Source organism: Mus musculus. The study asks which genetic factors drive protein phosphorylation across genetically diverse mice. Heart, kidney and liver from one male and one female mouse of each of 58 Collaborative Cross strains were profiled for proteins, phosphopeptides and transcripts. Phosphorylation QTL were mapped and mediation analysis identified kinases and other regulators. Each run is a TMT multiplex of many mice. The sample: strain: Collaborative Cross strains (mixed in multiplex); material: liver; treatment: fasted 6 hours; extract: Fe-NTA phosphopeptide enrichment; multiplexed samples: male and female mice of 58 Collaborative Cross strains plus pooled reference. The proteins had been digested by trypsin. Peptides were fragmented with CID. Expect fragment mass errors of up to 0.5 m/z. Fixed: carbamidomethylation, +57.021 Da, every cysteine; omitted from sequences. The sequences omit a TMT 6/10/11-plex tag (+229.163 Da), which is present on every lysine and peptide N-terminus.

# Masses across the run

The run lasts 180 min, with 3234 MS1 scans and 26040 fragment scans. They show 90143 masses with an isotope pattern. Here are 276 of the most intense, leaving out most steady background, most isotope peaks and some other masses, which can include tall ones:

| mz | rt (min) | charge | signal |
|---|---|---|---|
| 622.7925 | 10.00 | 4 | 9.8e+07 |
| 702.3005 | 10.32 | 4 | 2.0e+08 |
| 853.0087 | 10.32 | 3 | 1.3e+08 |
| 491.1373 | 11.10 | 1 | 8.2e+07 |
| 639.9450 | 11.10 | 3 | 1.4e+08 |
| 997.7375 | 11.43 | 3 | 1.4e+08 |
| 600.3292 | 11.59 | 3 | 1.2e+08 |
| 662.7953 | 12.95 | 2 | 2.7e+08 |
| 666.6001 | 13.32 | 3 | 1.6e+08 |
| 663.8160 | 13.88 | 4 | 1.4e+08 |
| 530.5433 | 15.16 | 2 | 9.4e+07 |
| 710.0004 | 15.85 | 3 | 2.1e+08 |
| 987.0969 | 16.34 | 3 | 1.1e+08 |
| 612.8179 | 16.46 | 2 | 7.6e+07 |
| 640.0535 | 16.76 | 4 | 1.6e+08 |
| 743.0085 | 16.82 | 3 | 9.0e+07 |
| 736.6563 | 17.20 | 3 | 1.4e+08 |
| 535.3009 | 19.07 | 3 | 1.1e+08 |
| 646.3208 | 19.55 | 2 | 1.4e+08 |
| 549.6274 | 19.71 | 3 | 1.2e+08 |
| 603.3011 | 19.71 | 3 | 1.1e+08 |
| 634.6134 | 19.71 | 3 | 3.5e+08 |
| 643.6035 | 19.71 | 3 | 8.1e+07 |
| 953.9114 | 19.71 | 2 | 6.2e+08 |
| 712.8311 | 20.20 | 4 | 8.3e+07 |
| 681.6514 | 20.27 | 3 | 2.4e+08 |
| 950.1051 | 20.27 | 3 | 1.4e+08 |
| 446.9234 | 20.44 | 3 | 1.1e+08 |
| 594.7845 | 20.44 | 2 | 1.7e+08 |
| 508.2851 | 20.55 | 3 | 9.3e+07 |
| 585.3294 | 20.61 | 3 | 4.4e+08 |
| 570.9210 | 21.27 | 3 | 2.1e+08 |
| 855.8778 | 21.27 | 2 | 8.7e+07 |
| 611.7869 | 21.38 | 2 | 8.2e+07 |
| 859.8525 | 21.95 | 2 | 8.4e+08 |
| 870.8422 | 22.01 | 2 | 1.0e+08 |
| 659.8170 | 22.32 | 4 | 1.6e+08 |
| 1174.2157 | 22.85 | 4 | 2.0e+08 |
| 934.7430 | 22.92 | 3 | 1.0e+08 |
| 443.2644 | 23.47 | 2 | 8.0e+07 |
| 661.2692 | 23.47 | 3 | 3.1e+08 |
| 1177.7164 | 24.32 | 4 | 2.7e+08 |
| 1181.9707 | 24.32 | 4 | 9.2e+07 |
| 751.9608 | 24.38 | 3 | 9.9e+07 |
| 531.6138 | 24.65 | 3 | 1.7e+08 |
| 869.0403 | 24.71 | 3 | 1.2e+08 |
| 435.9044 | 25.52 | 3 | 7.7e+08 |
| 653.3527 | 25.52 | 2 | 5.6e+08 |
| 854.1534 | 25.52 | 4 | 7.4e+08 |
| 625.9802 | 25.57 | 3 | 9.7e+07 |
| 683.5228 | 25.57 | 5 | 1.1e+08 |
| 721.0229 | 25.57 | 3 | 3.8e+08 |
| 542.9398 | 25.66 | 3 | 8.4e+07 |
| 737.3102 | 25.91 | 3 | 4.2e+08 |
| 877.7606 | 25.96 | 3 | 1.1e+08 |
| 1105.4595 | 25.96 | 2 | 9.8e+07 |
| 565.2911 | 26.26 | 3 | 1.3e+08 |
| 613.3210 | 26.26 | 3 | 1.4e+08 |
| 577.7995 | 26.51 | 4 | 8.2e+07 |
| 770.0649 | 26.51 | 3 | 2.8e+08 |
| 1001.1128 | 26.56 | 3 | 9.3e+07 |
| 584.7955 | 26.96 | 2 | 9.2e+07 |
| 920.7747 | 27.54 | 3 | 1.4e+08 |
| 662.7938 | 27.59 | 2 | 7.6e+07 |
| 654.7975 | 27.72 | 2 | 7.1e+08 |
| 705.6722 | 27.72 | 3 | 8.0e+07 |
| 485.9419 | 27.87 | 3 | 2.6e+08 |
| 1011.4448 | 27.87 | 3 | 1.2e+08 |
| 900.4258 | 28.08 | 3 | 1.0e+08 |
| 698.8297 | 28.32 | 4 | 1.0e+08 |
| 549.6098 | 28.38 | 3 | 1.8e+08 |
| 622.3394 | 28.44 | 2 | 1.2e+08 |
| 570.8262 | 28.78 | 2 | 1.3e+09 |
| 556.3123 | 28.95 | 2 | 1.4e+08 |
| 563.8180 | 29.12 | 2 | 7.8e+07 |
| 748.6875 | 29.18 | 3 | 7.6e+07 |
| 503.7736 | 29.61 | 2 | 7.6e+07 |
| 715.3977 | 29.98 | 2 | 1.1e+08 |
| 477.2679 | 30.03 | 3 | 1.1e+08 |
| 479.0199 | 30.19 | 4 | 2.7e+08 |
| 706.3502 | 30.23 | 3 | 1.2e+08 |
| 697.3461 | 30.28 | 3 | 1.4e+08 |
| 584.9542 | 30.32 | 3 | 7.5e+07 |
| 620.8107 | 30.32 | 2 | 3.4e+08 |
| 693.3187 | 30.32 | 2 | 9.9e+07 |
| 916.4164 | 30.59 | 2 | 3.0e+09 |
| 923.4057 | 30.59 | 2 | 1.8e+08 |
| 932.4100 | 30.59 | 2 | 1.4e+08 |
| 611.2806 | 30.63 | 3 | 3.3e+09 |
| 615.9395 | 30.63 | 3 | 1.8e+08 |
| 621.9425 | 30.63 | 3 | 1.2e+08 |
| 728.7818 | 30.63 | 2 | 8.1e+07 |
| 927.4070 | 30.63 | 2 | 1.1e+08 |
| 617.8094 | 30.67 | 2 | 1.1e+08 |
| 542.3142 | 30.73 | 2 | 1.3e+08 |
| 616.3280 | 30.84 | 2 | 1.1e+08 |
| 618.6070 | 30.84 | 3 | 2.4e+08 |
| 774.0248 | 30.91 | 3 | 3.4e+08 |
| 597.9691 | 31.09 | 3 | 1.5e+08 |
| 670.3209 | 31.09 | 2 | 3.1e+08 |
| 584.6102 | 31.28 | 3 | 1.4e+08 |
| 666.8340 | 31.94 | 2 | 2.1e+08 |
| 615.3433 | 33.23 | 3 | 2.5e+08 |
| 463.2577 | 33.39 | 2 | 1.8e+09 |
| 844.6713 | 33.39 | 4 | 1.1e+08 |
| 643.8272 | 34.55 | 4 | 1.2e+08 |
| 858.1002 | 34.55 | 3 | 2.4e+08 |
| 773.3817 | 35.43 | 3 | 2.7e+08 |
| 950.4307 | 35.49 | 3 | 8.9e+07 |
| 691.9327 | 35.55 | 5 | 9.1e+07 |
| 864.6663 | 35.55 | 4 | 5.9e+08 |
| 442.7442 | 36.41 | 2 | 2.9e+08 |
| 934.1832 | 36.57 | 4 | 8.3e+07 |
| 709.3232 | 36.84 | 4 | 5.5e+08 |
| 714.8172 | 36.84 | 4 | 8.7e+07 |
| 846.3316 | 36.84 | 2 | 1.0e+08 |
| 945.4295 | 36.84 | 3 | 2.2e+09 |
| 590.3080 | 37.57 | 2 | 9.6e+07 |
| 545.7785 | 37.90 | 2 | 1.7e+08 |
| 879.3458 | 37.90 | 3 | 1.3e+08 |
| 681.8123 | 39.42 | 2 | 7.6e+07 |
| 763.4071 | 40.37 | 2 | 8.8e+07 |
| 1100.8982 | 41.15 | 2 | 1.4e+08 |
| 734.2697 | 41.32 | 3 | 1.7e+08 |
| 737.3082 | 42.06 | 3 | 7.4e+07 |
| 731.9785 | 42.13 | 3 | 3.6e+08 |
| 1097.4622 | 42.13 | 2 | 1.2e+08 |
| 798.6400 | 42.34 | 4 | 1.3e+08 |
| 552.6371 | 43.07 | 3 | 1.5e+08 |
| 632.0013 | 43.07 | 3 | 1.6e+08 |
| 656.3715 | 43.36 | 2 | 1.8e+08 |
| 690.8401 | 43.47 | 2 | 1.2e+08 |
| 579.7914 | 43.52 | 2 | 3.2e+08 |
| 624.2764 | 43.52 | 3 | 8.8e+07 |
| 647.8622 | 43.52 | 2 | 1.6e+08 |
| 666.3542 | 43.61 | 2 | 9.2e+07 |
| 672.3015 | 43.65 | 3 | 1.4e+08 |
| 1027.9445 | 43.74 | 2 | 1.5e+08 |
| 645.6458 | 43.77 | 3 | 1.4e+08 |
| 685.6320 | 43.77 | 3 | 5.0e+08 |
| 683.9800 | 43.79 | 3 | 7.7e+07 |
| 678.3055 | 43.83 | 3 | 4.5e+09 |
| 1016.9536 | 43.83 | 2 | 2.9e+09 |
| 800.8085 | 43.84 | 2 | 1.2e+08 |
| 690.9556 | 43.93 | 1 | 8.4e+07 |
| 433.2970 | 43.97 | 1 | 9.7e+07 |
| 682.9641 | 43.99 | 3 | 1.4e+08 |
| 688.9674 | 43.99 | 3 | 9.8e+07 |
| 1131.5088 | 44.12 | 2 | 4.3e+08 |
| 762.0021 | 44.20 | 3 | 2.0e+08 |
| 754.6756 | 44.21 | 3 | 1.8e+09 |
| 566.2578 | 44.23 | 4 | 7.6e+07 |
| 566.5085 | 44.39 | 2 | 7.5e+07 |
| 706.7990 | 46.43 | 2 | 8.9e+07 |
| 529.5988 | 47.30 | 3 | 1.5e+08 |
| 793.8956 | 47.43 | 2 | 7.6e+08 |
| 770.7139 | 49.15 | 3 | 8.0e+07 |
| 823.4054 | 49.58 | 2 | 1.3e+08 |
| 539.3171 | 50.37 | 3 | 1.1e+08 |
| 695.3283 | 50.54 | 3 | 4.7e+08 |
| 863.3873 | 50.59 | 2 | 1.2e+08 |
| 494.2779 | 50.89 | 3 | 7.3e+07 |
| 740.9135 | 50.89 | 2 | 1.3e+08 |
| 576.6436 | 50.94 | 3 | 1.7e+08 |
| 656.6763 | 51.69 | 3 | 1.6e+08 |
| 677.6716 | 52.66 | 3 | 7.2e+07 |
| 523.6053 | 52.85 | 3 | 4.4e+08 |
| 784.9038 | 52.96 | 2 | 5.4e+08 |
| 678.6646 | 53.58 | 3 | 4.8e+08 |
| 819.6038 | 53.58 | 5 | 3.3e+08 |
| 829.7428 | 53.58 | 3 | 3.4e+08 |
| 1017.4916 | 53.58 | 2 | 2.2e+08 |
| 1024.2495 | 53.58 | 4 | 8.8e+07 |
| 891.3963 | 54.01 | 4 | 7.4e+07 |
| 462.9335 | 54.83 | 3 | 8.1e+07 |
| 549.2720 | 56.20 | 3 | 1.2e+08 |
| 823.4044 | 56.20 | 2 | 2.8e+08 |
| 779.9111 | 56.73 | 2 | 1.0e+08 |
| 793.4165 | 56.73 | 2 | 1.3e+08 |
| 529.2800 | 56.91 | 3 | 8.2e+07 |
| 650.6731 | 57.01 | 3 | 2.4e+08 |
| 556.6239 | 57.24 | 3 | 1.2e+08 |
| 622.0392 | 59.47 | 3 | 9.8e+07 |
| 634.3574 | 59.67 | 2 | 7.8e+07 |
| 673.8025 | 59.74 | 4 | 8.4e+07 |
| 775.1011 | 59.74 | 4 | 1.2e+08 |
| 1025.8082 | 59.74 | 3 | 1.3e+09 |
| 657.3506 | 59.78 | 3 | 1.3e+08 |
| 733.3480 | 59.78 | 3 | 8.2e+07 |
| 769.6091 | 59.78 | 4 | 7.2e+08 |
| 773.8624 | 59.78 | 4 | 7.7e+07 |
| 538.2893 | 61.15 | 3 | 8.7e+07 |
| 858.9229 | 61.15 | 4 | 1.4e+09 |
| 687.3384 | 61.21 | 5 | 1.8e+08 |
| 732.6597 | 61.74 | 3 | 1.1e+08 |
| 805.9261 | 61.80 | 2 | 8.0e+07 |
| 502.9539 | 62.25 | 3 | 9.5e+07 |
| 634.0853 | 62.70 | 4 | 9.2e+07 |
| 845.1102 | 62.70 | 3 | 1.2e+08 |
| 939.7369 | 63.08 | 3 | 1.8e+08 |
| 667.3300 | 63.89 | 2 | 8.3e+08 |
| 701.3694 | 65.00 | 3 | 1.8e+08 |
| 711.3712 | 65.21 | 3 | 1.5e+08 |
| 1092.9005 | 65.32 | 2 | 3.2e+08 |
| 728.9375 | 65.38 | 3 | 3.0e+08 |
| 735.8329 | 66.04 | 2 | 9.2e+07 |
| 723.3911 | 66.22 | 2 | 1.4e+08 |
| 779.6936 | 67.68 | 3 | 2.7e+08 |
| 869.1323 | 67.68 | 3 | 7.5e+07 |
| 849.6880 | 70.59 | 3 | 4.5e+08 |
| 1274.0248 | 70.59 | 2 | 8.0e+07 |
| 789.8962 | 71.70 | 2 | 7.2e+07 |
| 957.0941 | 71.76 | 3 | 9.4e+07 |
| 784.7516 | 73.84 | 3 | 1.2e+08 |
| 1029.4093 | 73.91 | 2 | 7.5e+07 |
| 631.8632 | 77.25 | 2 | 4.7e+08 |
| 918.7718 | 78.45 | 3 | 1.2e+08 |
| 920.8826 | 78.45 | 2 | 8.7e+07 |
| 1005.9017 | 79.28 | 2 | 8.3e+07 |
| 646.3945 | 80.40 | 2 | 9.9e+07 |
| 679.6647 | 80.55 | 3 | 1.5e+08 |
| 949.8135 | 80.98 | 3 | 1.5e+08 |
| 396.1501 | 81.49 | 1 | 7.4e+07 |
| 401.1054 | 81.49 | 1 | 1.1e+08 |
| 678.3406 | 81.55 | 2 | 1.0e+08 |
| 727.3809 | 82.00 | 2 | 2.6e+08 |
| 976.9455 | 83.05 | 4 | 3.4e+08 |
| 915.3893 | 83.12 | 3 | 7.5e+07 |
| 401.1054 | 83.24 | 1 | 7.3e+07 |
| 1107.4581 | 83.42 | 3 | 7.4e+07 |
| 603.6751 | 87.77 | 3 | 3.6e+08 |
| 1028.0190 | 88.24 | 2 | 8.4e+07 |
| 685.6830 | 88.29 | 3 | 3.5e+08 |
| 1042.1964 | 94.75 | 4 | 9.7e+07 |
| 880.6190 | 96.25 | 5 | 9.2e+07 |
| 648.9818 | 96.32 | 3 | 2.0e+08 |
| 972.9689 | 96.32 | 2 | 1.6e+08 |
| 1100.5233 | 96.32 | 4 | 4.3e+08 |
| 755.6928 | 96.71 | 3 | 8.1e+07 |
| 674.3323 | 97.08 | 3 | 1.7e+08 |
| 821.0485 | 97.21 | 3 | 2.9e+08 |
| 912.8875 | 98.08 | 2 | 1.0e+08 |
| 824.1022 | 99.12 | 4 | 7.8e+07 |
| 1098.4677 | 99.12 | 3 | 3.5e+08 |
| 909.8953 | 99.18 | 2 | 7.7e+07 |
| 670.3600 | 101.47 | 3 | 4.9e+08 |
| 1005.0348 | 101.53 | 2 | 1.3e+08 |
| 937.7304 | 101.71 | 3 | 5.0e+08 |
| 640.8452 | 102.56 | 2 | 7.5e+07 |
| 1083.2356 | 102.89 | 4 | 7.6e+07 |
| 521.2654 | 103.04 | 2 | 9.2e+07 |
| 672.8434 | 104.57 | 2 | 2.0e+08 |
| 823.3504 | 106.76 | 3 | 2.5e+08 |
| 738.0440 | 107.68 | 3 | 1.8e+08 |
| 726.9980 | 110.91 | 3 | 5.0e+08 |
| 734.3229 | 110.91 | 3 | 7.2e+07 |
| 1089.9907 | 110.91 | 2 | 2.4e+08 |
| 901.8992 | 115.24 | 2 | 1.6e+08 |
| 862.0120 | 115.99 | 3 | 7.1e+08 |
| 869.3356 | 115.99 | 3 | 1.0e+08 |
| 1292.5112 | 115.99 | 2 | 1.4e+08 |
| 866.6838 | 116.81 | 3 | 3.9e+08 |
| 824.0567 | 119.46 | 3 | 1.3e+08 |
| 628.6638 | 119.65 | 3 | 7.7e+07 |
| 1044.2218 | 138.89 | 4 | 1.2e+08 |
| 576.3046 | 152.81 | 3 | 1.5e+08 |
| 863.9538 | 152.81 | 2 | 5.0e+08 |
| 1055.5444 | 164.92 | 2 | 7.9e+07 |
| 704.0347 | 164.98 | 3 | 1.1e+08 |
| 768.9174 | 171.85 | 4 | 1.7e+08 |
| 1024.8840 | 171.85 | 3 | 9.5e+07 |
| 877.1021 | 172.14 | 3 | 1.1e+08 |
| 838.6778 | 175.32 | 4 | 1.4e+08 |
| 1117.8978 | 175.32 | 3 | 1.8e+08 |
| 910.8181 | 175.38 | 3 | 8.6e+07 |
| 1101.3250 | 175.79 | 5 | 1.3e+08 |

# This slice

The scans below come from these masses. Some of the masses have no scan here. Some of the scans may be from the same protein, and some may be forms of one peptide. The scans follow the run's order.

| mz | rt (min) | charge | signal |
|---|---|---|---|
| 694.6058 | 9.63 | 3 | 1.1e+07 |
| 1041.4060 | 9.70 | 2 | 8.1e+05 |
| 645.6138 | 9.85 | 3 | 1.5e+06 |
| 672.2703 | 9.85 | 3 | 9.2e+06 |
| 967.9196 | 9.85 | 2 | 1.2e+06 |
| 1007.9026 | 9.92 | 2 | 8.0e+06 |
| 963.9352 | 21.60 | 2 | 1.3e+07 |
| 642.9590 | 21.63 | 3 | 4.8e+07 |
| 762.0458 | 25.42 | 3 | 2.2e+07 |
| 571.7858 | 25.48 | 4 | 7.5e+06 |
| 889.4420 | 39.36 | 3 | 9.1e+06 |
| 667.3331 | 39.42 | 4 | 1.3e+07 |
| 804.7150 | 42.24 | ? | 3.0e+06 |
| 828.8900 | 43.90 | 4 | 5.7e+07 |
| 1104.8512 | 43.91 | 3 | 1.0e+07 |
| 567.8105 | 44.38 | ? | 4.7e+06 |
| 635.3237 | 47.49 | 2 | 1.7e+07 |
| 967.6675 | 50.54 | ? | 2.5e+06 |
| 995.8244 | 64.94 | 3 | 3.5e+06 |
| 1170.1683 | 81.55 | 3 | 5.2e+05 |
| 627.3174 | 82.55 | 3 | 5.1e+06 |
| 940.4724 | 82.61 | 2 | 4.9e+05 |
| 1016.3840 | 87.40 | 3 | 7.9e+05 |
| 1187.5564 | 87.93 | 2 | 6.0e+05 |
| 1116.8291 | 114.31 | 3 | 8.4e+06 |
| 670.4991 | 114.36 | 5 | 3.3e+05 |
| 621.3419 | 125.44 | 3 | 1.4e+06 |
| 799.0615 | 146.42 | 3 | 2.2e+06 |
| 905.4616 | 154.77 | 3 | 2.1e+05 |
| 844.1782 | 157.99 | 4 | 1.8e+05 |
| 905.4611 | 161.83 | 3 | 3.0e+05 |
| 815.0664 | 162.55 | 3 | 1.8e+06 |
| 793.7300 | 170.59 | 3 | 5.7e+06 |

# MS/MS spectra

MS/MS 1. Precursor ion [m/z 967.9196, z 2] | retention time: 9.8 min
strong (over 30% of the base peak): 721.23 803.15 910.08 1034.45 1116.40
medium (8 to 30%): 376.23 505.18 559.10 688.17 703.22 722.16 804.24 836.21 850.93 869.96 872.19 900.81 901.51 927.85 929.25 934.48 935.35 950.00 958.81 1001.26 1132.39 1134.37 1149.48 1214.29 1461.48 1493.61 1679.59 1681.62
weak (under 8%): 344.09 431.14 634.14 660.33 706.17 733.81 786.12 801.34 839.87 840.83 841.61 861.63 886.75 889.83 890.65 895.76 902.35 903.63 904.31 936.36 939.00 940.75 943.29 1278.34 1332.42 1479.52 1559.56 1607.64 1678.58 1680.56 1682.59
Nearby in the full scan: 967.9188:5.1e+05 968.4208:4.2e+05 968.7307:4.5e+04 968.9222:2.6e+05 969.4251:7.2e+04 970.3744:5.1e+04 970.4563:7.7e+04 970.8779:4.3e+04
Rank 1: NSQEDS[+79.9663]EDSEEK
Probability correct: 95%
Peak assignments: b1 (344.09) | y1 (376.23) | b2 (431.14) | y2 (505.18) | b3 (559.10) | y3 (634.14) | a4 (660.33) | b4 (688.17) | y4-H2O (703.22) | y4 (721.23) | y4 13C (722.16) | b5-NH3 (786.12) | b5 (803.15) | b5 13C (804.24) | y5 (836.21) | b6-H3PO4 (872.19) | parent-H2O²⁺ (958.81) | b7-H3PO4 (1001.26) | y7-H3PO4 (1034.45) | b8-H3PO4 (1116.40) | y7 (1132.39) | y8-H3PO4 (1149.48) | b8 (1214.29) | y9-H3PO4 (1278.34) | b10-H3PO4 (1332.42) | b11-H3PO4 (1461.48) | y11-H3PO4 (1493.61) | b11 (1559.56)

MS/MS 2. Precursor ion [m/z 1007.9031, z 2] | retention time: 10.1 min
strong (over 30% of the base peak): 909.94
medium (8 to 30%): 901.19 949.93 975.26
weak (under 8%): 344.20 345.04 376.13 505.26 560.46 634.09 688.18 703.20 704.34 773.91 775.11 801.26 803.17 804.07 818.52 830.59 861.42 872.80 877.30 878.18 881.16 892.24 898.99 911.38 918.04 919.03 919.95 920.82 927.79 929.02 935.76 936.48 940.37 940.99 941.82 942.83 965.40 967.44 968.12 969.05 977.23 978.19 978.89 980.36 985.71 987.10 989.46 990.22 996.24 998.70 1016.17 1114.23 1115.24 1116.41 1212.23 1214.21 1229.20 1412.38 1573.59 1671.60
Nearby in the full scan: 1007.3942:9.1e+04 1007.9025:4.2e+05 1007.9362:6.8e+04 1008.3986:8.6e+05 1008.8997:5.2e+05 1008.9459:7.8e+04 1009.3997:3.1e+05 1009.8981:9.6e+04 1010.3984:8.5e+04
Compared with scan 1, the neutral mass is about 79.97 Da heavier. Shared peaks include scan 1's b5, b8 and y1. Moved by the same mass: that scan's y4 to 801.26, y7 to 1212.23.
Rank 1: NSQEDS[+79.9663]EDS[+79.9663]EEK
Probability correct: 90%
Peak assignments: y1 (376.13) | y4-H3PO4 (703.20) | y4-H3PO4 13C (704.34) | y4 (801.26) | b5 (803.17) | b5 13C (804.07) | y5-H3PO4 (818.52) | parent-H2O²⁺ (998.70) | y7-H3PO4 (1114.23) | y7-H3PO4 13C (1115.24) | b8-H3PO4 (1116.41) | y7 (1212.23) | b8 (1214.21) | b10-H3PO4 (1412.38)

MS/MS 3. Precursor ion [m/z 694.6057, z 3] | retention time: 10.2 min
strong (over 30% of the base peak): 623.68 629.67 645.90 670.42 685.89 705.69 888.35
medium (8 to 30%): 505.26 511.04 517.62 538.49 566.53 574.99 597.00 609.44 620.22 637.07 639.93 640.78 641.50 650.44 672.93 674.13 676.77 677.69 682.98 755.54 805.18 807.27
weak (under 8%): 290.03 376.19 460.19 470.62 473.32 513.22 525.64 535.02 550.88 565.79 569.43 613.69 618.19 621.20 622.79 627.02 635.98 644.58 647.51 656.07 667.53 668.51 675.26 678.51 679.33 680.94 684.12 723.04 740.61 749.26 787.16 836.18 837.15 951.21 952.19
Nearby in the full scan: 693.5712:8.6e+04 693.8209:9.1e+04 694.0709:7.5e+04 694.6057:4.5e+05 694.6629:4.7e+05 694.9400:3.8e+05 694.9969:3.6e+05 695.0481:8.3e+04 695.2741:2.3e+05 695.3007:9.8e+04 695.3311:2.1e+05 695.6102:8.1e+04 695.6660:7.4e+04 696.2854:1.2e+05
Rank 1: DDS[+79.9663]HS[+79.9663]AEDSEDEK
Probability correct: 98%
Peak assignments: y1 (376.19) | b2 (460.19) | y2 (505.26) | b7-H3PO4²⁺ (517.62) | b7²⁺ (566.53) | b8-H3PO4²⁺ (574.99) | b9-H3PO4²⁺ (618.19) | y3 (620.22) | b8²⁺ (623.68) | b10-H3PO4²⁺ (682.98) | y4 (749.26) | b12-H3PO4²⁺ (805.18)

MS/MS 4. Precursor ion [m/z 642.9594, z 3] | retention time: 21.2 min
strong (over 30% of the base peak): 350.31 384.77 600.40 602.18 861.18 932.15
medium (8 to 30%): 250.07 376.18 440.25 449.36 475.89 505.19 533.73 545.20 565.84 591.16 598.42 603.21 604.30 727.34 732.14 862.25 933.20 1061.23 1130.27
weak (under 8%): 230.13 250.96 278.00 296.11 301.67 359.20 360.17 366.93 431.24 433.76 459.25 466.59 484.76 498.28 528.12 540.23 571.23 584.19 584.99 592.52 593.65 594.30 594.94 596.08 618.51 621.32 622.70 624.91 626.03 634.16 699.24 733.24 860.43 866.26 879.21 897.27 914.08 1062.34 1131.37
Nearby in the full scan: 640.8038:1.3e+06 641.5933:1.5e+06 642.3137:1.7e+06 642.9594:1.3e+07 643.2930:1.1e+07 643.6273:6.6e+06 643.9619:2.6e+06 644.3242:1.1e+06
Rank 1: EEDEEAES[+79.9663]PPEK
Probability correct: 99%
Peak assignments: y3²⁺ (301.67) | y4²⁺ (350.31) | y1 (376.18) | y5-H3PO4²⁺ (384.77) | y6-H3PO4²⁺ (449.36) | b6²⁺ (466.59) | y7-H3PO4²⁺ (484.76) | y6²⁺ (498.28) | y2 (505.19) | y7²⁺ (533.73) | b8-H3PO4²⁺ (565.84) | y3-H2O (584.19) | y8²⁺ (598.42) | y3 (602.18) | y4 (699.24) | b11-H3PO4²⁺ (727.34) | b4 (732.14) | b4 13C (733.24) | b5 (861.18) | b5 13C (862.25) | y5 (866.26) | y6-H3PO4 (897.27) | b6 (932.15) | b6 13C (933.20) | b7 (1061.23) | b7 13C (1062.34) | b8-H3PO4 (1130.27) | b8-H3PO4 13C (1131.37)

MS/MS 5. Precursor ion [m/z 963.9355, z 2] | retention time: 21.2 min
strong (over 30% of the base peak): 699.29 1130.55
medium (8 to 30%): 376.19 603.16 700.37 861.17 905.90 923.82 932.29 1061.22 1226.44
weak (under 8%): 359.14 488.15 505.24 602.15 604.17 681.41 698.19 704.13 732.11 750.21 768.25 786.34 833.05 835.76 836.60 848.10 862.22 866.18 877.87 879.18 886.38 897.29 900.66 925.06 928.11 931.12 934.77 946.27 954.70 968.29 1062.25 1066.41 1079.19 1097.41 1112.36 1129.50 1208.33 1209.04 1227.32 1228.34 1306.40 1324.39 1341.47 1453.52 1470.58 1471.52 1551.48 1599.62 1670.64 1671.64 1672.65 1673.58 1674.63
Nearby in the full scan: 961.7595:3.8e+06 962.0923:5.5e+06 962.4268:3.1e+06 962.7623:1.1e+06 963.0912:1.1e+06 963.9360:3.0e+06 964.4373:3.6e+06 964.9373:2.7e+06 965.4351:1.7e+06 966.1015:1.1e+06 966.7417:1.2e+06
Same neutral mass as scan 4, at another charge and at about the same time. The peaks in common include scan 4's b5, b6, b7, y1, y2, y3, y4 and y5.
Rank 1: EEDEEAES[+79.9663]PPEK
Probability correct: 99%
Peak assignments: y1 (376.19) | y2 (505.24) | y3 (602.15) | b3 (603.16) | b3 13C (604.17) | y4-H2O (681.41) | y4 (699.29) | y4 13C (700.37) | b4 (732.11) | y5-H3PO4 (768.25) | b5 (861.17) | b5 13C (862.22) | y5 (866.18) | y6-H3PO4 (897.29) | b6 (932.29) | parent-H2O²⁺ (954.70) | y7-H3PO4 (968.29) | b7 (1061.22) | b7 13C (1062.25) | y8-H3PO4 (1097.41) | b8-H3PO4 (1130.55) | y9-H3PO4 (1226.44) | y9-H2O (1306.40) | y10-H3PO4 (1341.47) | b11-H3PO4 (1453.52) | y11-H3PO4 (1470.58) | y11-H3PO4 13C (1471.52)

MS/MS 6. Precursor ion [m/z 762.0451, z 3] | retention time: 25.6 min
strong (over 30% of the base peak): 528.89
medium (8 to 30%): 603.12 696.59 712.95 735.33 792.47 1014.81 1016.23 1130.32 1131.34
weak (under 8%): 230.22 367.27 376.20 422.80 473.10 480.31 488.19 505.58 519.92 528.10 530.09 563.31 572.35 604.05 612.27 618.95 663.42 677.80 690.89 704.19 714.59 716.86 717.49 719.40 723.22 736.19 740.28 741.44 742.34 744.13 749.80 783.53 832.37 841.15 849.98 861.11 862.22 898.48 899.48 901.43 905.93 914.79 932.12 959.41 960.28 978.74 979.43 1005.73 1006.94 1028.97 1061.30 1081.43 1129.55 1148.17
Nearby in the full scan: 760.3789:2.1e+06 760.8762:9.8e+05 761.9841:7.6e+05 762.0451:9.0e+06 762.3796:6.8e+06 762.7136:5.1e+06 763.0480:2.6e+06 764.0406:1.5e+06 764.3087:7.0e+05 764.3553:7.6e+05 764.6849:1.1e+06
Compared with scan 5, this peptide measures about 357.26 Da heavier. The peaks in common include that scan's b3, b5, b6, b7 and y1. Moved by the same mass: scan 5's y3 to 959.41 (y4 here).
Rank 1: EEDEEAES[+79.9663]PPEKK
Probability correct: 99%
Peak assignments: y2²⁺ (367.27) | y1 (376.20) | y4²⁺ (480.31) | y5²⁺ (528.89) | y6-H3PO4²⁺ (563.31) | b3 (603.12) | b3 13C (604.05) | y6²⁺ (612.27) | y10-H3PO4²⁺ (792.47) | y11-H3PO4²⁺ (849.98) | b5 (861.11) | b5 13C (862.22) | b12-H3PO4²⁺ (905.93) | y12-H3PO4²⁺ (914.79) | b6 (932.12) | y4 (959.41) | y4 13C (960.28) | b7 (1061.30) | b8-H3PO4 (1130.32) | b8-H3PO4 13C (1131.34)

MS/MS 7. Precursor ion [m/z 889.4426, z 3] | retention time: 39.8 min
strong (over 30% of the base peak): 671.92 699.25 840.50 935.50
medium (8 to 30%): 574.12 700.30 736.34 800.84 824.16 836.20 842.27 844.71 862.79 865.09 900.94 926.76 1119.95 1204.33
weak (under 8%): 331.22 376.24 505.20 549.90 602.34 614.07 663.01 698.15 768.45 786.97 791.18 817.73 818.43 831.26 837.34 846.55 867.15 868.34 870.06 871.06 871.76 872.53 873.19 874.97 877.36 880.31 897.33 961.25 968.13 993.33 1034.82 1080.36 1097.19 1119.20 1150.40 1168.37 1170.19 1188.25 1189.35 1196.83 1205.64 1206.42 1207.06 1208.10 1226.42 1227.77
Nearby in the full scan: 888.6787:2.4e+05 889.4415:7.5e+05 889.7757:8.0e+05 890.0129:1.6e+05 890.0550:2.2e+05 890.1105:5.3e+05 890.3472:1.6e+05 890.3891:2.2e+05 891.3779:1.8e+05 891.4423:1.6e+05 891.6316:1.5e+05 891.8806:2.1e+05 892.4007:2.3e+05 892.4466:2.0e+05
Compared with scan 5, this peptide measures about 739.45 Da heavier. Recurring here: scan 5's y1, y2, y3 and y4.
Rank 1: TPSPKEEDEEAES[+79.9663]PPEK
Probability correct: 99%
Peak assignments: b1 (331.22) | y1 (376.24) | y2 (505.20) | y3 (602.34) | b8²⁺ (671.92) | y4 (699.25) | y4 13C (700.30) | b9²⁺ (736.34) | y5-H3PO4 (768.45) | b10²⁺ or y12-H3PO4²⁺ (800.84) | b11²⁺ (836.20) | y12-H2O²⁺ (840.50) | b12²⁺ (900.94) | b13-H3PO4²⁺ (935.50) | b16-H3PO4²⁺ (1097.19) | y15²⁺ or y16-H3PO4²⁺ (1119.95) | b7 (1227.77)

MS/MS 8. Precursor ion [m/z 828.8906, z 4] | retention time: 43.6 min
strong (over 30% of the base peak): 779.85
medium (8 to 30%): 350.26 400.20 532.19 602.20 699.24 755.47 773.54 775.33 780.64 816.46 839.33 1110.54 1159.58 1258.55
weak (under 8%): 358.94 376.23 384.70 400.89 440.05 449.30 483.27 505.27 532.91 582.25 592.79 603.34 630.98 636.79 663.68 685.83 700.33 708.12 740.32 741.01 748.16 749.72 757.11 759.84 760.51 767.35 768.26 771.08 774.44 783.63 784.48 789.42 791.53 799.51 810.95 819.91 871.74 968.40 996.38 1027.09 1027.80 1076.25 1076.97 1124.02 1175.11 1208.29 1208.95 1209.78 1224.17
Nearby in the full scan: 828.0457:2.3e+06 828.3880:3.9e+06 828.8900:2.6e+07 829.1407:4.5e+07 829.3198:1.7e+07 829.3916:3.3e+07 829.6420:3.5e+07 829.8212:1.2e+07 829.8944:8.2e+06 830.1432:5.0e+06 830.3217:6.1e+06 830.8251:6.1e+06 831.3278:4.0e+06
Compared with scan 7, the neutral mass is about 646.23 Da heavier. The peaks in common include scan 7's y1, y2, y3 and y4. Moved by the same mass, divided by the ion's charge: scan 7's b12²⁺ to 1224.17 (b14²⁺ here).
Rank 1: EKT[+79.9663]PS[+79.9663]PKEEDEEAES[+79.9663]PPEK
Probability correct: 75%
Next best: none of these (25%)
Peak assignments: y4²⁺ (350.26) | y1 (376.23) | b3-H3PO4²⁺ (400.20) | y2 (505.27) | b5-H3PO4²⁺ (532.19) | y3 (602.20) | y3 13C (603.34) | y4 (699.24) | y4 13C (700.33) | y5-H3PO4 (768.26) | b3-H3PO4 (799.51) | b14³⁺ (816.46) | b15-H3PO4³⁺ (839.33) | y7-H3PO4 (968.40) | b13-H3PO4²⁺ (1110.54) | b12²⁺ (1124.02) | b13²⁺ or y16-H3PO4²⁺ (1159.58) | b14-H3PO4²⁺ (1175.11) | b14²⁺ (1224.17) | b6 or b15-H3PO4²⁺ (1258.55)

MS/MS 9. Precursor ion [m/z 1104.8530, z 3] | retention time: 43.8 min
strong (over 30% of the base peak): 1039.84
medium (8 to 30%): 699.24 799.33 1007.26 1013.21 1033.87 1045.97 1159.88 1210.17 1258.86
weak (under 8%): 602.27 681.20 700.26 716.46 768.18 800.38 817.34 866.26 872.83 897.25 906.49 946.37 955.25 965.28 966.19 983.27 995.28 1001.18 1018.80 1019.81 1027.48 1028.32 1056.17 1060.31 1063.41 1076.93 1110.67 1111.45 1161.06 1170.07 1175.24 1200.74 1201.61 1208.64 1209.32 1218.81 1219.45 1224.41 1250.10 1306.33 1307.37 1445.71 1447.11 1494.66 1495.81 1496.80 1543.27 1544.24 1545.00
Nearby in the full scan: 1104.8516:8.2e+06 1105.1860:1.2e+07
Rank 1: EKT[+79.9663]PS[+79.9663]PKEEDEEAES[+79.9663]PPEK
Probability correct: 95%
Peak assignments: y4 (699.24) | y4 13C (700.26) | b3-H3PO4 (799.33) | b10-H3PO4²⁺ (946.37) | y6 (995.28) | y13-H2O²⁺ (1018.80) | y14-H3PO4²⁺ (1027.48) | b13-H3PO4²⁺ (1110.67) | y15²⁺ or b13²⁺ (1159.88) | b14-H3PO4²⁺ (1175.24) | y16²⁺ (1208.64) | b15-H3PO4²⁺ (1258.86)

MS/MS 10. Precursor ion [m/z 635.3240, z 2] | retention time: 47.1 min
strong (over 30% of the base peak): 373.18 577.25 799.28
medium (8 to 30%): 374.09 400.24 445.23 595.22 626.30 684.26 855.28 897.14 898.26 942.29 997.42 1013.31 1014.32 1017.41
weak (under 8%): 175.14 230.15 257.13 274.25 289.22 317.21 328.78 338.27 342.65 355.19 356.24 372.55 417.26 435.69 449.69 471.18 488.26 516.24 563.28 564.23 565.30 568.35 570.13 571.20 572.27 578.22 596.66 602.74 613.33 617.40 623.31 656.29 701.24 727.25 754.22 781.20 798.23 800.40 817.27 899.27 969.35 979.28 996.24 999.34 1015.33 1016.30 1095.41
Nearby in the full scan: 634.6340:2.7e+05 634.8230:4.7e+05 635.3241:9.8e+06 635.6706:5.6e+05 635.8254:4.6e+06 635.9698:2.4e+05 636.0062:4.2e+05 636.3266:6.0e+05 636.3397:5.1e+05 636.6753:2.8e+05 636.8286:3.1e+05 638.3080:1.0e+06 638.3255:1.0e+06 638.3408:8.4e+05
Rank 1: SGAAS[+79.9663]VDVVR
Probability correct: 99%
Peak assignments: y1 (175.14) | y2-NH3 (257.13) | y2 (274.25) | b1 (317.21) | y6-H3PO4²⁺ (328.78) | y3 (373.18) | a3 (417.26) | b3 (445.23) | b4 (516.24) | parent-H2O²⁺ (626.30) | y6-H3PO4 (656.29) | b6-H3PO4 (684.26) | y7-H3PO4 (727.25) | b7-H3PO4 (799.28) | b7-H3PO4 13C (800.40) | y9-H3PO4 (855.28) | b9-H3PO4 (997.42) | b9 (1095.41)

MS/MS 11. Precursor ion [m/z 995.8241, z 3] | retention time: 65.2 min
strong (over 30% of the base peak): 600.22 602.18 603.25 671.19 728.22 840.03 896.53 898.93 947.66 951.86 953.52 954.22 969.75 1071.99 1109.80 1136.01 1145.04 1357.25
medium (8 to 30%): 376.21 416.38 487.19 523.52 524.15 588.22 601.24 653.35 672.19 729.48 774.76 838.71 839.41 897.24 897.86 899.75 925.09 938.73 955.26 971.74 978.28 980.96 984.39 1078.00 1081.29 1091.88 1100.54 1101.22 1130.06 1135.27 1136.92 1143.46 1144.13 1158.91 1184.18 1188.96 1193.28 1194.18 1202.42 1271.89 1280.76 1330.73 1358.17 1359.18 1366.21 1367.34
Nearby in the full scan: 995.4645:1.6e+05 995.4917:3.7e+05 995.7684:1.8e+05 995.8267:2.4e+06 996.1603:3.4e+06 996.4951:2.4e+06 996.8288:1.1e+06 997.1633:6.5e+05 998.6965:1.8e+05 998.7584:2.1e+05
Rank 1: VSALAGPS[+79.9663]SDDENEEESKPEK
Probability correct: 50%
Next best: VSALAGPSS[+79.9663]DDENEEESKPEK (50%)
Peak assignments (top candidate): y1 (376.21) | b3 (487.19) | y6²⁺ (588.22) | b4 (600.22) | y3 (602.18) | b5 (671.19) | b6 (728.22) | y10²⁺ (838.71) | y11²⁺ (896.53) | y12²⁺ (953.52) | y14²⁺ (1081.29) | b18-H3PO4²⁺ (1143.46) | y17²⁺ (1193.28)

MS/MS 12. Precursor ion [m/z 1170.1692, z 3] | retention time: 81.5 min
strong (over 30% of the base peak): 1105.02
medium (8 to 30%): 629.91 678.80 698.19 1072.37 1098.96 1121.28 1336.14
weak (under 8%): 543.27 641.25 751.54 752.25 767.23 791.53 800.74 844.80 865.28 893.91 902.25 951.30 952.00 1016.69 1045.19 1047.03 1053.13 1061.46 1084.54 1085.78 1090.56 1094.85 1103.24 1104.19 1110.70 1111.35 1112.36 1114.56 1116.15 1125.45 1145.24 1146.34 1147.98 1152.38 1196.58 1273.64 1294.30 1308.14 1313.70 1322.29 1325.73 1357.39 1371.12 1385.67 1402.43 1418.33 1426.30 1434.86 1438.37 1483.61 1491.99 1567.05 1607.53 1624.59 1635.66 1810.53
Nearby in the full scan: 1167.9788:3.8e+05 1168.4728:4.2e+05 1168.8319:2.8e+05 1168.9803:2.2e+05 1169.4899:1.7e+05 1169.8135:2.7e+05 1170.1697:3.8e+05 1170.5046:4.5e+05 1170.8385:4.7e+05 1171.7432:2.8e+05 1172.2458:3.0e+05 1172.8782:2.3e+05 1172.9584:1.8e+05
Rank 1: VVDYSQFQES[+79.9663]DDADEDYGRDS[+79.9663]GPPAK
Probability correct: 95%
Peak assignments: b3 (543.27) | y10-H3PO4²⁺ (629.91) | y10²⁺ (678.80) | y5 (698.19) | y14²⁺ (893.91) | b8 (1196.58) | b20-H3PO4²⁺ (1273.64) | b9 (1325.73) | b22-H3PO4²⁺ (1385.67) | b12-H3PO4 (1624.59)

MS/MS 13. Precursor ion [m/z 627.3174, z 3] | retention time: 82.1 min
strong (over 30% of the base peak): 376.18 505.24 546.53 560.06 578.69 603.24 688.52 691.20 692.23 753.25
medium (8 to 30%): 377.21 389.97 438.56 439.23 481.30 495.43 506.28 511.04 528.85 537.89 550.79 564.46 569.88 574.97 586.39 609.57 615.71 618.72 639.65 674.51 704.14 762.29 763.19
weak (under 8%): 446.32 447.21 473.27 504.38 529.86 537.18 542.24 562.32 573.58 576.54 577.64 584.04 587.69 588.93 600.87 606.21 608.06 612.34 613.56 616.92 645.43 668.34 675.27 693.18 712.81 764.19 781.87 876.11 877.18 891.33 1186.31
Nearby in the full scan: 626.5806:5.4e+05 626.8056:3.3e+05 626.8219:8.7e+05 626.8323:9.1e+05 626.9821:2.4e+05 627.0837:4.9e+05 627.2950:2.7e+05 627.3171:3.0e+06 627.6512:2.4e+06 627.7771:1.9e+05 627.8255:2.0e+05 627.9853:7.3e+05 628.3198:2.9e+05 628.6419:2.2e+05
Rank 1: LHGS[+79.9663]GDLEAWEK
Probability correct: 99%
Peak assignments: y1 (376.18) | y1 13C (377.21) | b6²⁺ (438.56) | b7²⁺ (495.43) | y2 (505.24) | b3 (537.18) | b9-H3PO4²⁺ (546.53) | b8-H2O²⁺ (550.79) | y7²⁺ or b8²⁺ (560.06) | b9-H2O²⁺ (586.39) | b4-H3PO4 (606.21) | b10²⁺ (688.52) | y3 (691.20) | b4 (704.14) | b11²⁺ (753.25) | y4 (762.29)

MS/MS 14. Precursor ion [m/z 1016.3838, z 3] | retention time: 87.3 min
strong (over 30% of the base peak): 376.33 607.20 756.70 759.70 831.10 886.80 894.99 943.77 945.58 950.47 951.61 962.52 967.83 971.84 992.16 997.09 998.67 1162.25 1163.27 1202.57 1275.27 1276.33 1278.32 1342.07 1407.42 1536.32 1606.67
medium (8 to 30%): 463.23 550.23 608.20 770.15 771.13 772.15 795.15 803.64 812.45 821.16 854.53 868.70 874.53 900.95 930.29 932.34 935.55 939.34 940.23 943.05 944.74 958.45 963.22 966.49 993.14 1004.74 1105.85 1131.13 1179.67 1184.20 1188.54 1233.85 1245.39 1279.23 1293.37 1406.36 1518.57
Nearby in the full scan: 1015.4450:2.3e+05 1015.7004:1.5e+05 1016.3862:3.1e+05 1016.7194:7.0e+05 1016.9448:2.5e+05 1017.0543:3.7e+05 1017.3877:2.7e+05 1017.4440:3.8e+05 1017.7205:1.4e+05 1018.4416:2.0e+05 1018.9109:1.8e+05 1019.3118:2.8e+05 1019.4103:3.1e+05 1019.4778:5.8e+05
Rank 1: DS[+79.9663]GSDEDFLMEDDDDS[+79.9663]DYGSSK
Probability correct: 45%
Next best: DSGS[+79.9663]DEDFLMEDDDDS[+79.9663]DYGSSK (45%)
Peak assignments (top candidate): y1 (376.33) | y2 (463.23) | y3 (550.23) | y4 (607.20) | y4 13C (608.20) | y11²⁺ (756.70) | y5 (770.15) | b5 (771.13) | y12²⁺ (821.16) | y13²⁺ (886.80) | y14²⁺ (943.77) | y15-H3PO4²⁺ (967.83) | b15²⁺ (998.67) | b8 (1162.25) | b8 13C (1163.27) | b9 (1275.27) | b20²⁺ (1293.37) | b10 (1406.36)

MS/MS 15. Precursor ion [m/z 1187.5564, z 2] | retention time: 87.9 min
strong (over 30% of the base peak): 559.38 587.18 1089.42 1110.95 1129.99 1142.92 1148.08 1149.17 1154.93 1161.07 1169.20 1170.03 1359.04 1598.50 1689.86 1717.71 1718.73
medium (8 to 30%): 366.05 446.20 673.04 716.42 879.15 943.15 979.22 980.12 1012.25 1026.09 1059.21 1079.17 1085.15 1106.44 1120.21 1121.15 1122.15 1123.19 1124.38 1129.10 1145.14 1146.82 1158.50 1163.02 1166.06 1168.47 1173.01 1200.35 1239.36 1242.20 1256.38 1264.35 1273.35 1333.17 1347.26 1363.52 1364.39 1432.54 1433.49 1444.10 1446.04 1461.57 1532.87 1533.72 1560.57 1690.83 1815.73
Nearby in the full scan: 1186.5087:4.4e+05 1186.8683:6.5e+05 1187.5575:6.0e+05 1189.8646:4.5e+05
Rank 1: ESLPS[+79.9663]TVSANSLYEPEGER
Probability correct: 35%
Next best: ESLPSTVS[+79.9663]ANSLYEPEGER (25%); ESLPST[+79.9663]VSANSLYEPEGER (20%); none of these (20%)
Peak assignments (top candidate): b2 (446.20) | b3 (559.38) | y5 (587.18) | y6 (716.42) | y11 (1264.35) | y14-H2O (1533.72) | b14-H3PO4 (1689.86) | b14-H3PO4 13C (1690.83) | y16-H3PO4 (1717.71) | y15 (1718.73) | y16 (1815.73)

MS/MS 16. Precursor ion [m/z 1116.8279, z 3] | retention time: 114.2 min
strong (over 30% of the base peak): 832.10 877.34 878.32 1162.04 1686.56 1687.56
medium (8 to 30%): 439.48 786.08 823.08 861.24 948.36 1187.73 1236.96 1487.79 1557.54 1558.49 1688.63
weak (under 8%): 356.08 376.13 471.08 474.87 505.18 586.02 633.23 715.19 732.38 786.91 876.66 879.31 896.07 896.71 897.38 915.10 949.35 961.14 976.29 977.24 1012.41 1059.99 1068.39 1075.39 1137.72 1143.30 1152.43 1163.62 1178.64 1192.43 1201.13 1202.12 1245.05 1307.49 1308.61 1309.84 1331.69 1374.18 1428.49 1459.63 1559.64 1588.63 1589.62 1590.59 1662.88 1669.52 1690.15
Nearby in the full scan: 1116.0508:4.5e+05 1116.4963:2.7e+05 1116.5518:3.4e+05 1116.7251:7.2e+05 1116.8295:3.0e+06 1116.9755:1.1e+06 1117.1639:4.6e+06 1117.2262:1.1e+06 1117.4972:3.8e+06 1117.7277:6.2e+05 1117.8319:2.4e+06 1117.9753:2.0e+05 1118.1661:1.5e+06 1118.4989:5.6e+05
Rank 1: EM[+15.9949]LLEDVGS[+79.9663]EEEPEEDDEAPFQEK
Probability correct: 99%
Peak assignments: y1 (376.13) | y5²⁺ (439.48) | y2 (505.18) | y3 (633.23) | b4 (732.38) | y12-H2O²⁺ or y12-NH3²⁺ (823.08) | y12²⁺ (832.10) | b5 (861.24) | y5 (877.34) | y5 13C (878.32) | y6 (948.36) | y6 13C (949.35) | b6 (976.29) | b6 13C (977.24) | b15-H2O²⁺ (1012.41) | y16-H3PO4²⁺ (1059.99) | b7 (1075.39) | b19-H3PO4²⁺ (1187.73) | y8 (1192.43) | b19²⁺ (1236.96) | y9 (1307.49) | b10 (1428.49) | b11-H3PO4 (1459.63) | b11 (1557.54) | b12-H3PO4 (1588.63) | b12 (1686.56) | b12 13C (1687.56)

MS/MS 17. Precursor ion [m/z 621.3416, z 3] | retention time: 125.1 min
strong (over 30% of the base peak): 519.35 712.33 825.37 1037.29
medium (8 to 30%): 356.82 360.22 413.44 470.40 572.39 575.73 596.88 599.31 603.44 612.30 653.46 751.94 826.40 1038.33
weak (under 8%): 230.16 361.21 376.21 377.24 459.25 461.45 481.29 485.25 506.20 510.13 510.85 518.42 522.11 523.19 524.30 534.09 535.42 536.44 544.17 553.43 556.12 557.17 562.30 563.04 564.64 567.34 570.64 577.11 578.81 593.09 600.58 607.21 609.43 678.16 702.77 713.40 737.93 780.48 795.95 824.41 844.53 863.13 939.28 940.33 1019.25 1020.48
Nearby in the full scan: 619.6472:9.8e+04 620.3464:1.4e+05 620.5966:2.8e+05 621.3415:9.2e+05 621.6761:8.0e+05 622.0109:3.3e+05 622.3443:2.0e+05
Rank 1: GVVNILPGSGS[+79.9663]LVGQR
Probability correct: 80%
Next best: GVVNILPGS[+79.9663]GSLVGQR (20%)
Peak assignments (top candidate): b5²⁺ (356.82) | y3 (360.22) | y3 13C (361.21) | b6²⁺ (413.44) | y4 (459.25) | y10-H3PO4²⁺ or y9²⁺ (470.40) | b3 (485.25) | y10²⁺ (519.35) | b10²⁺ (562.30) | y5 (572.39) | y11²⁺ (575.73) | b11-H3PO4²⁺ (596.88) | b4 (599.31) | b12-H3PO4²⁺ (653.46) | b5 (712.33) | b5 13C (713.40) | b13²⁺ (751.94) | b6 (825.37) | b6 13C (826.40) | b15²⁺ (844.53) | y10 (1037.29) | y10 13C (1038.33)

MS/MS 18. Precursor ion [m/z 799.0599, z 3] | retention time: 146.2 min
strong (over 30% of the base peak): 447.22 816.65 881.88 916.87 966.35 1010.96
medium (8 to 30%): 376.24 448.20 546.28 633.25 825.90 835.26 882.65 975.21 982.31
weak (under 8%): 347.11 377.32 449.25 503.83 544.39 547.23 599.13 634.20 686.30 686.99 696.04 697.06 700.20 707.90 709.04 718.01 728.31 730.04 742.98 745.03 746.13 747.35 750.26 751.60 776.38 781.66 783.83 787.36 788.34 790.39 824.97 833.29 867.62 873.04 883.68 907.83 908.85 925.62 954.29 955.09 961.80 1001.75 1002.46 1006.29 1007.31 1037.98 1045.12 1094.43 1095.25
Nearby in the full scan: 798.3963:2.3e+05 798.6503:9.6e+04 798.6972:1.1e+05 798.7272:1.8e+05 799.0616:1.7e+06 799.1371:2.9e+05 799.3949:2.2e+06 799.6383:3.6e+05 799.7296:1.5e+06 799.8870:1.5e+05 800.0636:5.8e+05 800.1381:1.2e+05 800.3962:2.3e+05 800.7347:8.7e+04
Rank 1: SWIEEQEM[+15.9949]GS[+79.9663]FLSVAK
Probability correct: 85%
Next best: none of these (15%)
Peak assignments: y1 (376.24) | y1 13C (377.32) | y2 (447.22) | y2 13C (448.20) | y3 (546.28) | y3 13C (547.23) | y4 or y9²⁺ (633.25) | y12²⁺ (825.90) | b12²⁺ (881.88) | b13-H2O²⁺ or b13-NH3²⁺ (916.87) | b14²⁺ (975.21) | b6 (1002.46)

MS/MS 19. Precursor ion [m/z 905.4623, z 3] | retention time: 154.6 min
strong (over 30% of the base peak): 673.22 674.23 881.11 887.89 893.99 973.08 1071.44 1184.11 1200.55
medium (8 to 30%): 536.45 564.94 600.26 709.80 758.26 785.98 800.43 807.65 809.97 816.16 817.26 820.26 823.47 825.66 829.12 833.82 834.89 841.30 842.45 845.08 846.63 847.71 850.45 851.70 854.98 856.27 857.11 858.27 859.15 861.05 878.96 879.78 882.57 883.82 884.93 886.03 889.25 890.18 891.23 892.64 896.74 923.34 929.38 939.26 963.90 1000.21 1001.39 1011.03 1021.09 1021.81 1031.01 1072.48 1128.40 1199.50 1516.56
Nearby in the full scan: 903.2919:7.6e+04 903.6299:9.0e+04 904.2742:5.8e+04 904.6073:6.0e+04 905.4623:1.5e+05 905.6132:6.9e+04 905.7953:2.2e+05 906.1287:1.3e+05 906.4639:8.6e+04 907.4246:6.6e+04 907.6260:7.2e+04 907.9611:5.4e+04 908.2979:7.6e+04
Rank 1: LSVSSLLAAGAPM[+15.9949]S[+79.9663]SSASVPNLSSR
Probability correct: 40%
Next best: LSVSSLLAAGAPM[+15.9949]SS[+79.9663]SASVPNLSSR (40%); LSVSSLLAAGAPM[+15.9949]SSS[+79.9663]ASVPNLSSR (10%)
Peak assignments (top candidate): y6 (673.22) | y6 13C (674.23) | y13²⁺ (709.80) | y14²⁺ (758.26) | b15-H3PO4²⁺ (800.43) | y8-H2O (841.30) | y8 (859.15) | b16-H2O²⁺ (883.82) | b7 (929.38) | b19²⁺ (1021.81) | b9 (1071.44) | b9 13C (1072.48) | b10 (1128.40) | b11 (1199.50)

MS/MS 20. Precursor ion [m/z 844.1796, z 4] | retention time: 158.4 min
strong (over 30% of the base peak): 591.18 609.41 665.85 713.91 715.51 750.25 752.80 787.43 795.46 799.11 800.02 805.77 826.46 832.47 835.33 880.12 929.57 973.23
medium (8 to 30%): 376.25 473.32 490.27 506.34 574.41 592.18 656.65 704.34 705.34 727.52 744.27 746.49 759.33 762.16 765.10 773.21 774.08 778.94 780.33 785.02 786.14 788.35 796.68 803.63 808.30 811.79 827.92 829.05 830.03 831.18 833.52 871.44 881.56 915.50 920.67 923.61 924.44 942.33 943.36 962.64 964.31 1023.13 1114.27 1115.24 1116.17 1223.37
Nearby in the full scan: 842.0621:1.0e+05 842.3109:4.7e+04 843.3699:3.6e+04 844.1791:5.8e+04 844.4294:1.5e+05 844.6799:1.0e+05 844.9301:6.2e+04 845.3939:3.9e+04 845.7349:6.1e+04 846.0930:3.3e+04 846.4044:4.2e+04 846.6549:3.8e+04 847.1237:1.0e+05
Rank 1: APGESSAISMGIVSVSS[+79.9663]PDVSSVSELTNK
Probability correct: 60%
Next best: APGESSAISMGIVSVSSPDVS[+79.9663]SVSELTNK (10%); APGESSAISMGIVSVSSPDVSS[+79.9663]VSELTNK (10%); APGESSAISMGIVSVS[+79.9663]SPDVSSVSELTNK (5%); none of these (15%)
Peak assignments (top candidate): y1 (376.25) | y2-NH3 (473.32) | y2 (490.27) | y3-NH3 (574.41) | y3 (591.18) | y3 13C (592.18) | y4 or y11²⁺ (704.34) | y13-H3PO4²⁺ (787.43) | b15²⁺ (808.30) | y14-H3PO4²⁺ (831.18) | y14²⁺ (880.12) | y6 or y15-H2O²⁺ (920.67) | b8-H2O or y16-H3PO4²⁺ (924.44) | y15²⁺ (929.57) | b8 (942.33) | b8 13C (943.36) | y16²⁺ (973.23)

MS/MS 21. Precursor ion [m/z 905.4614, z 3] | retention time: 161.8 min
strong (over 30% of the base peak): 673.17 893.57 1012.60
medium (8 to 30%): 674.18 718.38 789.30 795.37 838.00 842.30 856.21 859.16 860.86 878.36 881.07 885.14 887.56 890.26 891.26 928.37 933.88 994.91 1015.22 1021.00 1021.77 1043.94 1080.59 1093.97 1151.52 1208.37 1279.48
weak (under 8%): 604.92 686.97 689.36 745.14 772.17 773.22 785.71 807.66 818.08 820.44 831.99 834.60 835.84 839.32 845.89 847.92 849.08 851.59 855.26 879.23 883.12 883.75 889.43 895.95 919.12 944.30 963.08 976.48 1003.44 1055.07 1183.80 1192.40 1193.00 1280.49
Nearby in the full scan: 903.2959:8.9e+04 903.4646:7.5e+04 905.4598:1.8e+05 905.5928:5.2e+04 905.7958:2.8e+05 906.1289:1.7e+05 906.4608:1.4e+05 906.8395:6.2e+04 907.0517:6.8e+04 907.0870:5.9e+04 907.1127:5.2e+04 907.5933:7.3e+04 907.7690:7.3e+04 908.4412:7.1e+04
Rank 1: LSVS[+79.9663]SLLAAGAPM[+15.9949]SSSASVPNLSSR
Probability correct: 45%
Next best: LS[+79.9663]VSSLLAAGAPM[+15.9949]SSSASVPNLSSR (30%); LSVSS[+79.9663]LLAAGAPM[+15.9949]SSSASVPNLSSR (15%)
Peak assignments (top candidate): y6 (673.17) | y6 13C (674.18) | y14²⁺ (718.38) | y7 (772.17) | y8-NH3 (842.30) | y8 (859.16) | b6-H2O (878.36) | b17²⁺ (928.37) | b19-H2O²⁺ (1012.60) | b20-H3PO4²⁺ (1021.00) | y23-H3PO4²⁺ or y22²⁺ (1093.97) | b9 (1151.52) | b10 (1208.37) | b11 (1279.48) | b11 13C (1280.49)

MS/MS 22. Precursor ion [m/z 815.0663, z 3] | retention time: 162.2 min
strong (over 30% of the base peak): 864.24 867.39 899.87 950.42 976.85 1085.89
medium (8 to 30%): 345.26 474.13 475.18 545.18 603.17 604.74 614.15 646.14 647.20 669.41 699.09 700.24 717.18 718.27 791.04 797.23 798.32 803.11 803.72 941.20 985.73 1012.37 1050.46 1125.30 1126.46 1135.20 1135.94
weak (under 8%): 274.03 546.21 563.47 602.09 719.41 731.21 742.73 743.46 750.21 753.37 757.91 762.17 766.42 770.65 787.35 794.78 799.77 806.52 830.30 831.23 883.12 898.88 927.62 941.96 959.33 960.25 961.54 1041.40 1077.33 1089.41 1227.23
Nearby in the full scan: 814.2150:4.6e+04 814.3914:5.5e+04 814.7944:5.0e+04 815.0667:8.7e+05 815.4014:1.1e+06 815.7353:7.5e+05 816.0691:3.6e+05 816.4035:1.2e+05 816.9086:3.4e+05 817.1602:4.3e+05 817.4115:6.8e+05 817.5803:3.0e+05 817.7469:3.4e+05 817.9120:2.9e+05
Rank 1: GSAS[+79.9663]SALELTEEELATAEAVR
Probability correct: 35%
Next best: GS[+79.9663]ASSALELTEEELATAEAVR (35%); GSASS[+79.9663]ALELTEEELATAEAVR (25%)
Peak assignments (top candidate): y2 (274.03) | y4 (474.13) | y5 (545.18) | y5 13C (546.21) | b10-H2O²⁺ (604.74) | b10²⁺ (614.15) | y6 (646.14) | b11-H2O²⁺ (669.41) | b5 (699.09) | y7 (717.18) | y7 13C (718.27) | b12²⁺ (742.73) | y8 (830.30) | b14²⁺ (864.24) | b7 (883.12) | b15²⁺ (899.87) | b16²⁺ (950.42) | y9 (959.33) | b17-H2O²⁺ or b17-NH3²⁺ (976.85) | b17²⁺ (985.73) | b8 (1012.37) | b18²⁺ (1050.46) | b20-H3PO4²⁺ or b19²⁺ (1085.89) | b9 (1125.30) | b20²⁺ (1135.20)

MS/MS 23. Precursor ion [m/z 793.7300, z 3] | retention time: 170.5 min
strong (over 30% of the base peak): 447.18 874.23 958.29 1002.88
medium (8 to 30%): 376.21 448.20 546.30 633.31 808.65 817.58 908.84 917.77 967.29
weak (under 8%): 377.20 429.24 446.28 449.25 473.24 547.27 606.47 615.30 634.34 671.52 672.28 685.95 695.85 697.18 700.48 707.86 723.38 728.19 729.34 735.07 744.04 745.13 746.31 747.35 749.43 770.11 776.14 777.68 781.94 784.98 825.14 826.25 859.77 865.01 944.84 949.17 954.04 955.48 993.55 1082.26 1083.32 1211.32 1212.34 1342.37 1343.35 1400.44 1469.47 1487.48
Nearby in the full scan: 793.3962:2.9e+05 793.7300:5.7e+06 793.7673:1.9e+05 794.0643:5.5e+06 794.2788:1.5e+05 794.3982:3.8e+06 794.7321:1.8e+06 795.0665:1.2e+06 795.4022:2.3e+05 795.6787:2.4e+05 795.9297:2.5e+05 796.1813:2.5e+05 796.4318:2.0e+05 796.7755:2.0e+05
Relative to scan 18, this peptide measures about 15.99 Da lighter. The peaks in common include scan 18's y1, y2 and y3. Shifted by that mass, divided by the ion's charge: that scan's b12²⁺ to 874.23, b14²⁺ to 967.29.
Rank 1: S[+79.9663]WIEEQEMGSFLSVAK
Probability correct: 99%
Peak assignments: y1 (376.21) | y1 13C (377.20) | y2 (447.18) | y2 13C (448.20) | y3 (546.30) | y3 13C (547.27) | y4 (633.31) | y4 13C (634.34) | b9²⁺ (700.48) | b10²⁺ (744.04) | y5 (746.31) | y5 13C (747.35) | y12²⁺ (777.68) | b11-H2O²⁺ or b11-NH3²⁺ (808.65) | b11²⁺ (817.58) | b12-H2O²⁺ (865.01) | b12²⁺ (874.23) | b13-H2O²⁺ or b13-NH3²⁺ (908.84) | b14-H3PO4²⁺ or b13²⁺ (917.77) | b14-H2O²⁺ (958.29) | b14²⁺ (967.29) | b15-H2O²⁺ (993.55) | b15²⁺ (1002.88)

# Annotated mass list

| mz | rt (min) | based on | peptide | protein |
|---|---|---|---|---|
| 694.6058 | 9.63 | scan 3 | DDS[+79.9663]HS[+79.9663]AEDSEDEK | Nucks1 |
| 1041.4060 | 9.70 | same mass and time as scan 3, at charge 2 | DDS[+79.9663]HS[+79.9663]AEDSEDEK | Nucks1 |
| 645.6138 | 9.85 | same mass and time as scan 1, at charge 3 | NSQEDS[+79.9663]EDSEEK | Nucks1 |
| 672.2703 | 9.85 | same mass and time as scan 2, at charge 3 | NSQEDS[+79.9663]EDS[+79.9663]EEK | Nucks1 |
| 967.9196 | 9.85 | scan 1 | NSQEDS[+79.9663]EDSEEK | Nucks1 |
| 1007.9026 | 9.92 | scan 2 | NSQEDS[+79.9663]EDS[+79.9663]EEK | Nucks1 |
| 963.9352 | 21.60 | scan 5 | EEDEEAES[+79.9663]PPEK | Nucks1 |
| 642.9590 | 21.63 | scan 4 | EEDEEAES[+79.9663]PPEK | Nucks1 |
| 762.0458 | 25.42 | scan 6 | EEDEEAES[+79.9663]PPEKK | Nucks1 |
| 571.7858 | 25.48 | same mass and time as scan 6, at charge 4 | EEDEEAES[+79.9663]PPEKK | Nucks1 |
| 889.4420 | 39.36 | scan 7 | TPSPKEEDEEAES[+79.9663]PPEK | Nucks1 |
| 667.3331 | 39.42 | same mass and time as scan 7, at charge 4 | TPSPKEEDEEAES[+79.9663]PPEK | Nucks1 |
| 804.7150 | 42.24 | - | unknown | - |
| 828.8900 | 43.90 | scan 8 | EKT[+79.9663]PS[+79.9663]PKEEDEEAES[+79.9663]PPEK (uncertain) | Nucks1, if the peptide is right |
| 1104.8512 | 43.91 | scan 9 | EKT[+79.9663]PS[+79.9663]PKEEDEEAES[+79.9663]PPEK | Nucks1 |
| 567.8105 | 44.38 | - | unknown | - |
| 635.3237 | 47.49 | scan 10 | SGAAS[+79.9663]VDVVR | Aldh1l1 |
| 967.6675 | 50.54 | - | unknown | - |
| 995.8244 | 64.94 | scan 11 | VSALAGPS[+79.9663]SDDENEEESKPEK (site uncertain) | Hectd1 |
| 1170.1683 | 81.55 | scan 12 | VVDYSQFQES[+79.9663]DDADEDYGRDS[+79.9663]GPPAK | Nucks1 |
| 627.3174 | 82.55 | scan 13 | LHGS[+79.9663]GDLEAWEK | Lap3 |
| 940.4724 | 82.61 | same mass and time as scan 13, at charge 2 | LHGS[+79.9663]GDLEAWEK | Lap3 |
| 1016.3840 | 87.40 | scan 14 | DS[+79.9663]GSDEDFLMEDDDDS[+79.9663]DYGSSK (site uncertain) | Nucks1 |
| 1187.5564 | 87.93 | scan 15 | ESLPS[+79.9663]TVSANSLYEPEGER (site uncertain) | Acap2 |
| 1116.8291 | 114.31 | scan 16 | EM[+15.9949]LLEDVGS[+79.9663]EEEPEEDDEAPFQEK | Nucks1 |
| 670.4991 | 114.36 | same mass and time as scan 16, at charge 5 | EM[+15.9949]LLEDVGS[+79.9663]EEEPEEDDEAPFQEK | Nucks1 |
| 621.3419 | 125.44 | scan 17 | GVVNILPGSGS[+79.9663]LVGQR (site uncertain) | Aldh1l1 |
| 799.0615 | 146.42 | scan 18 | SWIEEQEM[+15.9949]GS[+79.9663]FLSVAK | Lap3 |
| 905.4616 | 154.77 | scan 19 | LSVSSLLAAGAPM[+15.9949]S[+79.9663]SSASVPNLSSR (site uncertain) | Hectd1 |
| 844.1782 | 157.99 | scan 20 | APGESSAISMGIVSVSS[+79.9663]PDVSSVSELTNK (site uncertain) | Hectd1 |
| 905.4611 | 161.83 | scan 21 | LSVS[+79.9663]SLLAAGAPM[+15.9949]SSSASVPNLSSR (site uncertain) | Hectd1 |
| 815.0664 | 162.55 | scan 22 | GSAS[+79.9663]SALELTEEELATAEAVR (site uncertain) | Aldh1l1 |
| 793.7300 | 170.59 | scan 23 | S[+79.9663]WIEEQEMGSFLSVAK | Lap3 |

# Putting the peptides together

- Scans 1, 2, 3, 4, 5, 6, 7, 9, 12, 14 and 16: 9 peptides of Nuclear ubiquitous casein and cyclin-dependent kinase substrate 1 (Nucks1, Q80XU3). These scans cover residues 10-35, 53-64, 71-83, 105-150 and 200-219 of its 234 residues. Scan 8 may belong here too.
- Scans 10, 17 and 22: 3 peptides of Cytosolic 10-formyltetrahydrofolate dehydrogenase (Aldh1l1, Q8R0Y6). These scans cover residues 308-328, 350-359 and 621-636 of its 902 residues.
- Scans 11, 19, 20 and 21: 3 peptides of E3 ubiquitin-protein ligase HECTD1 (Hectd1, Q69ZR2). These scans cover residues 625-645, 1477-1505 and 1521-1545 of its 2618 residues.
- Scans 13, 18 and 23: 2 peptides of Cytosol aminopeptidase (Lap3, Q9CPY7). These scans cover residues 177-188 and 238-253 of its 519 residues.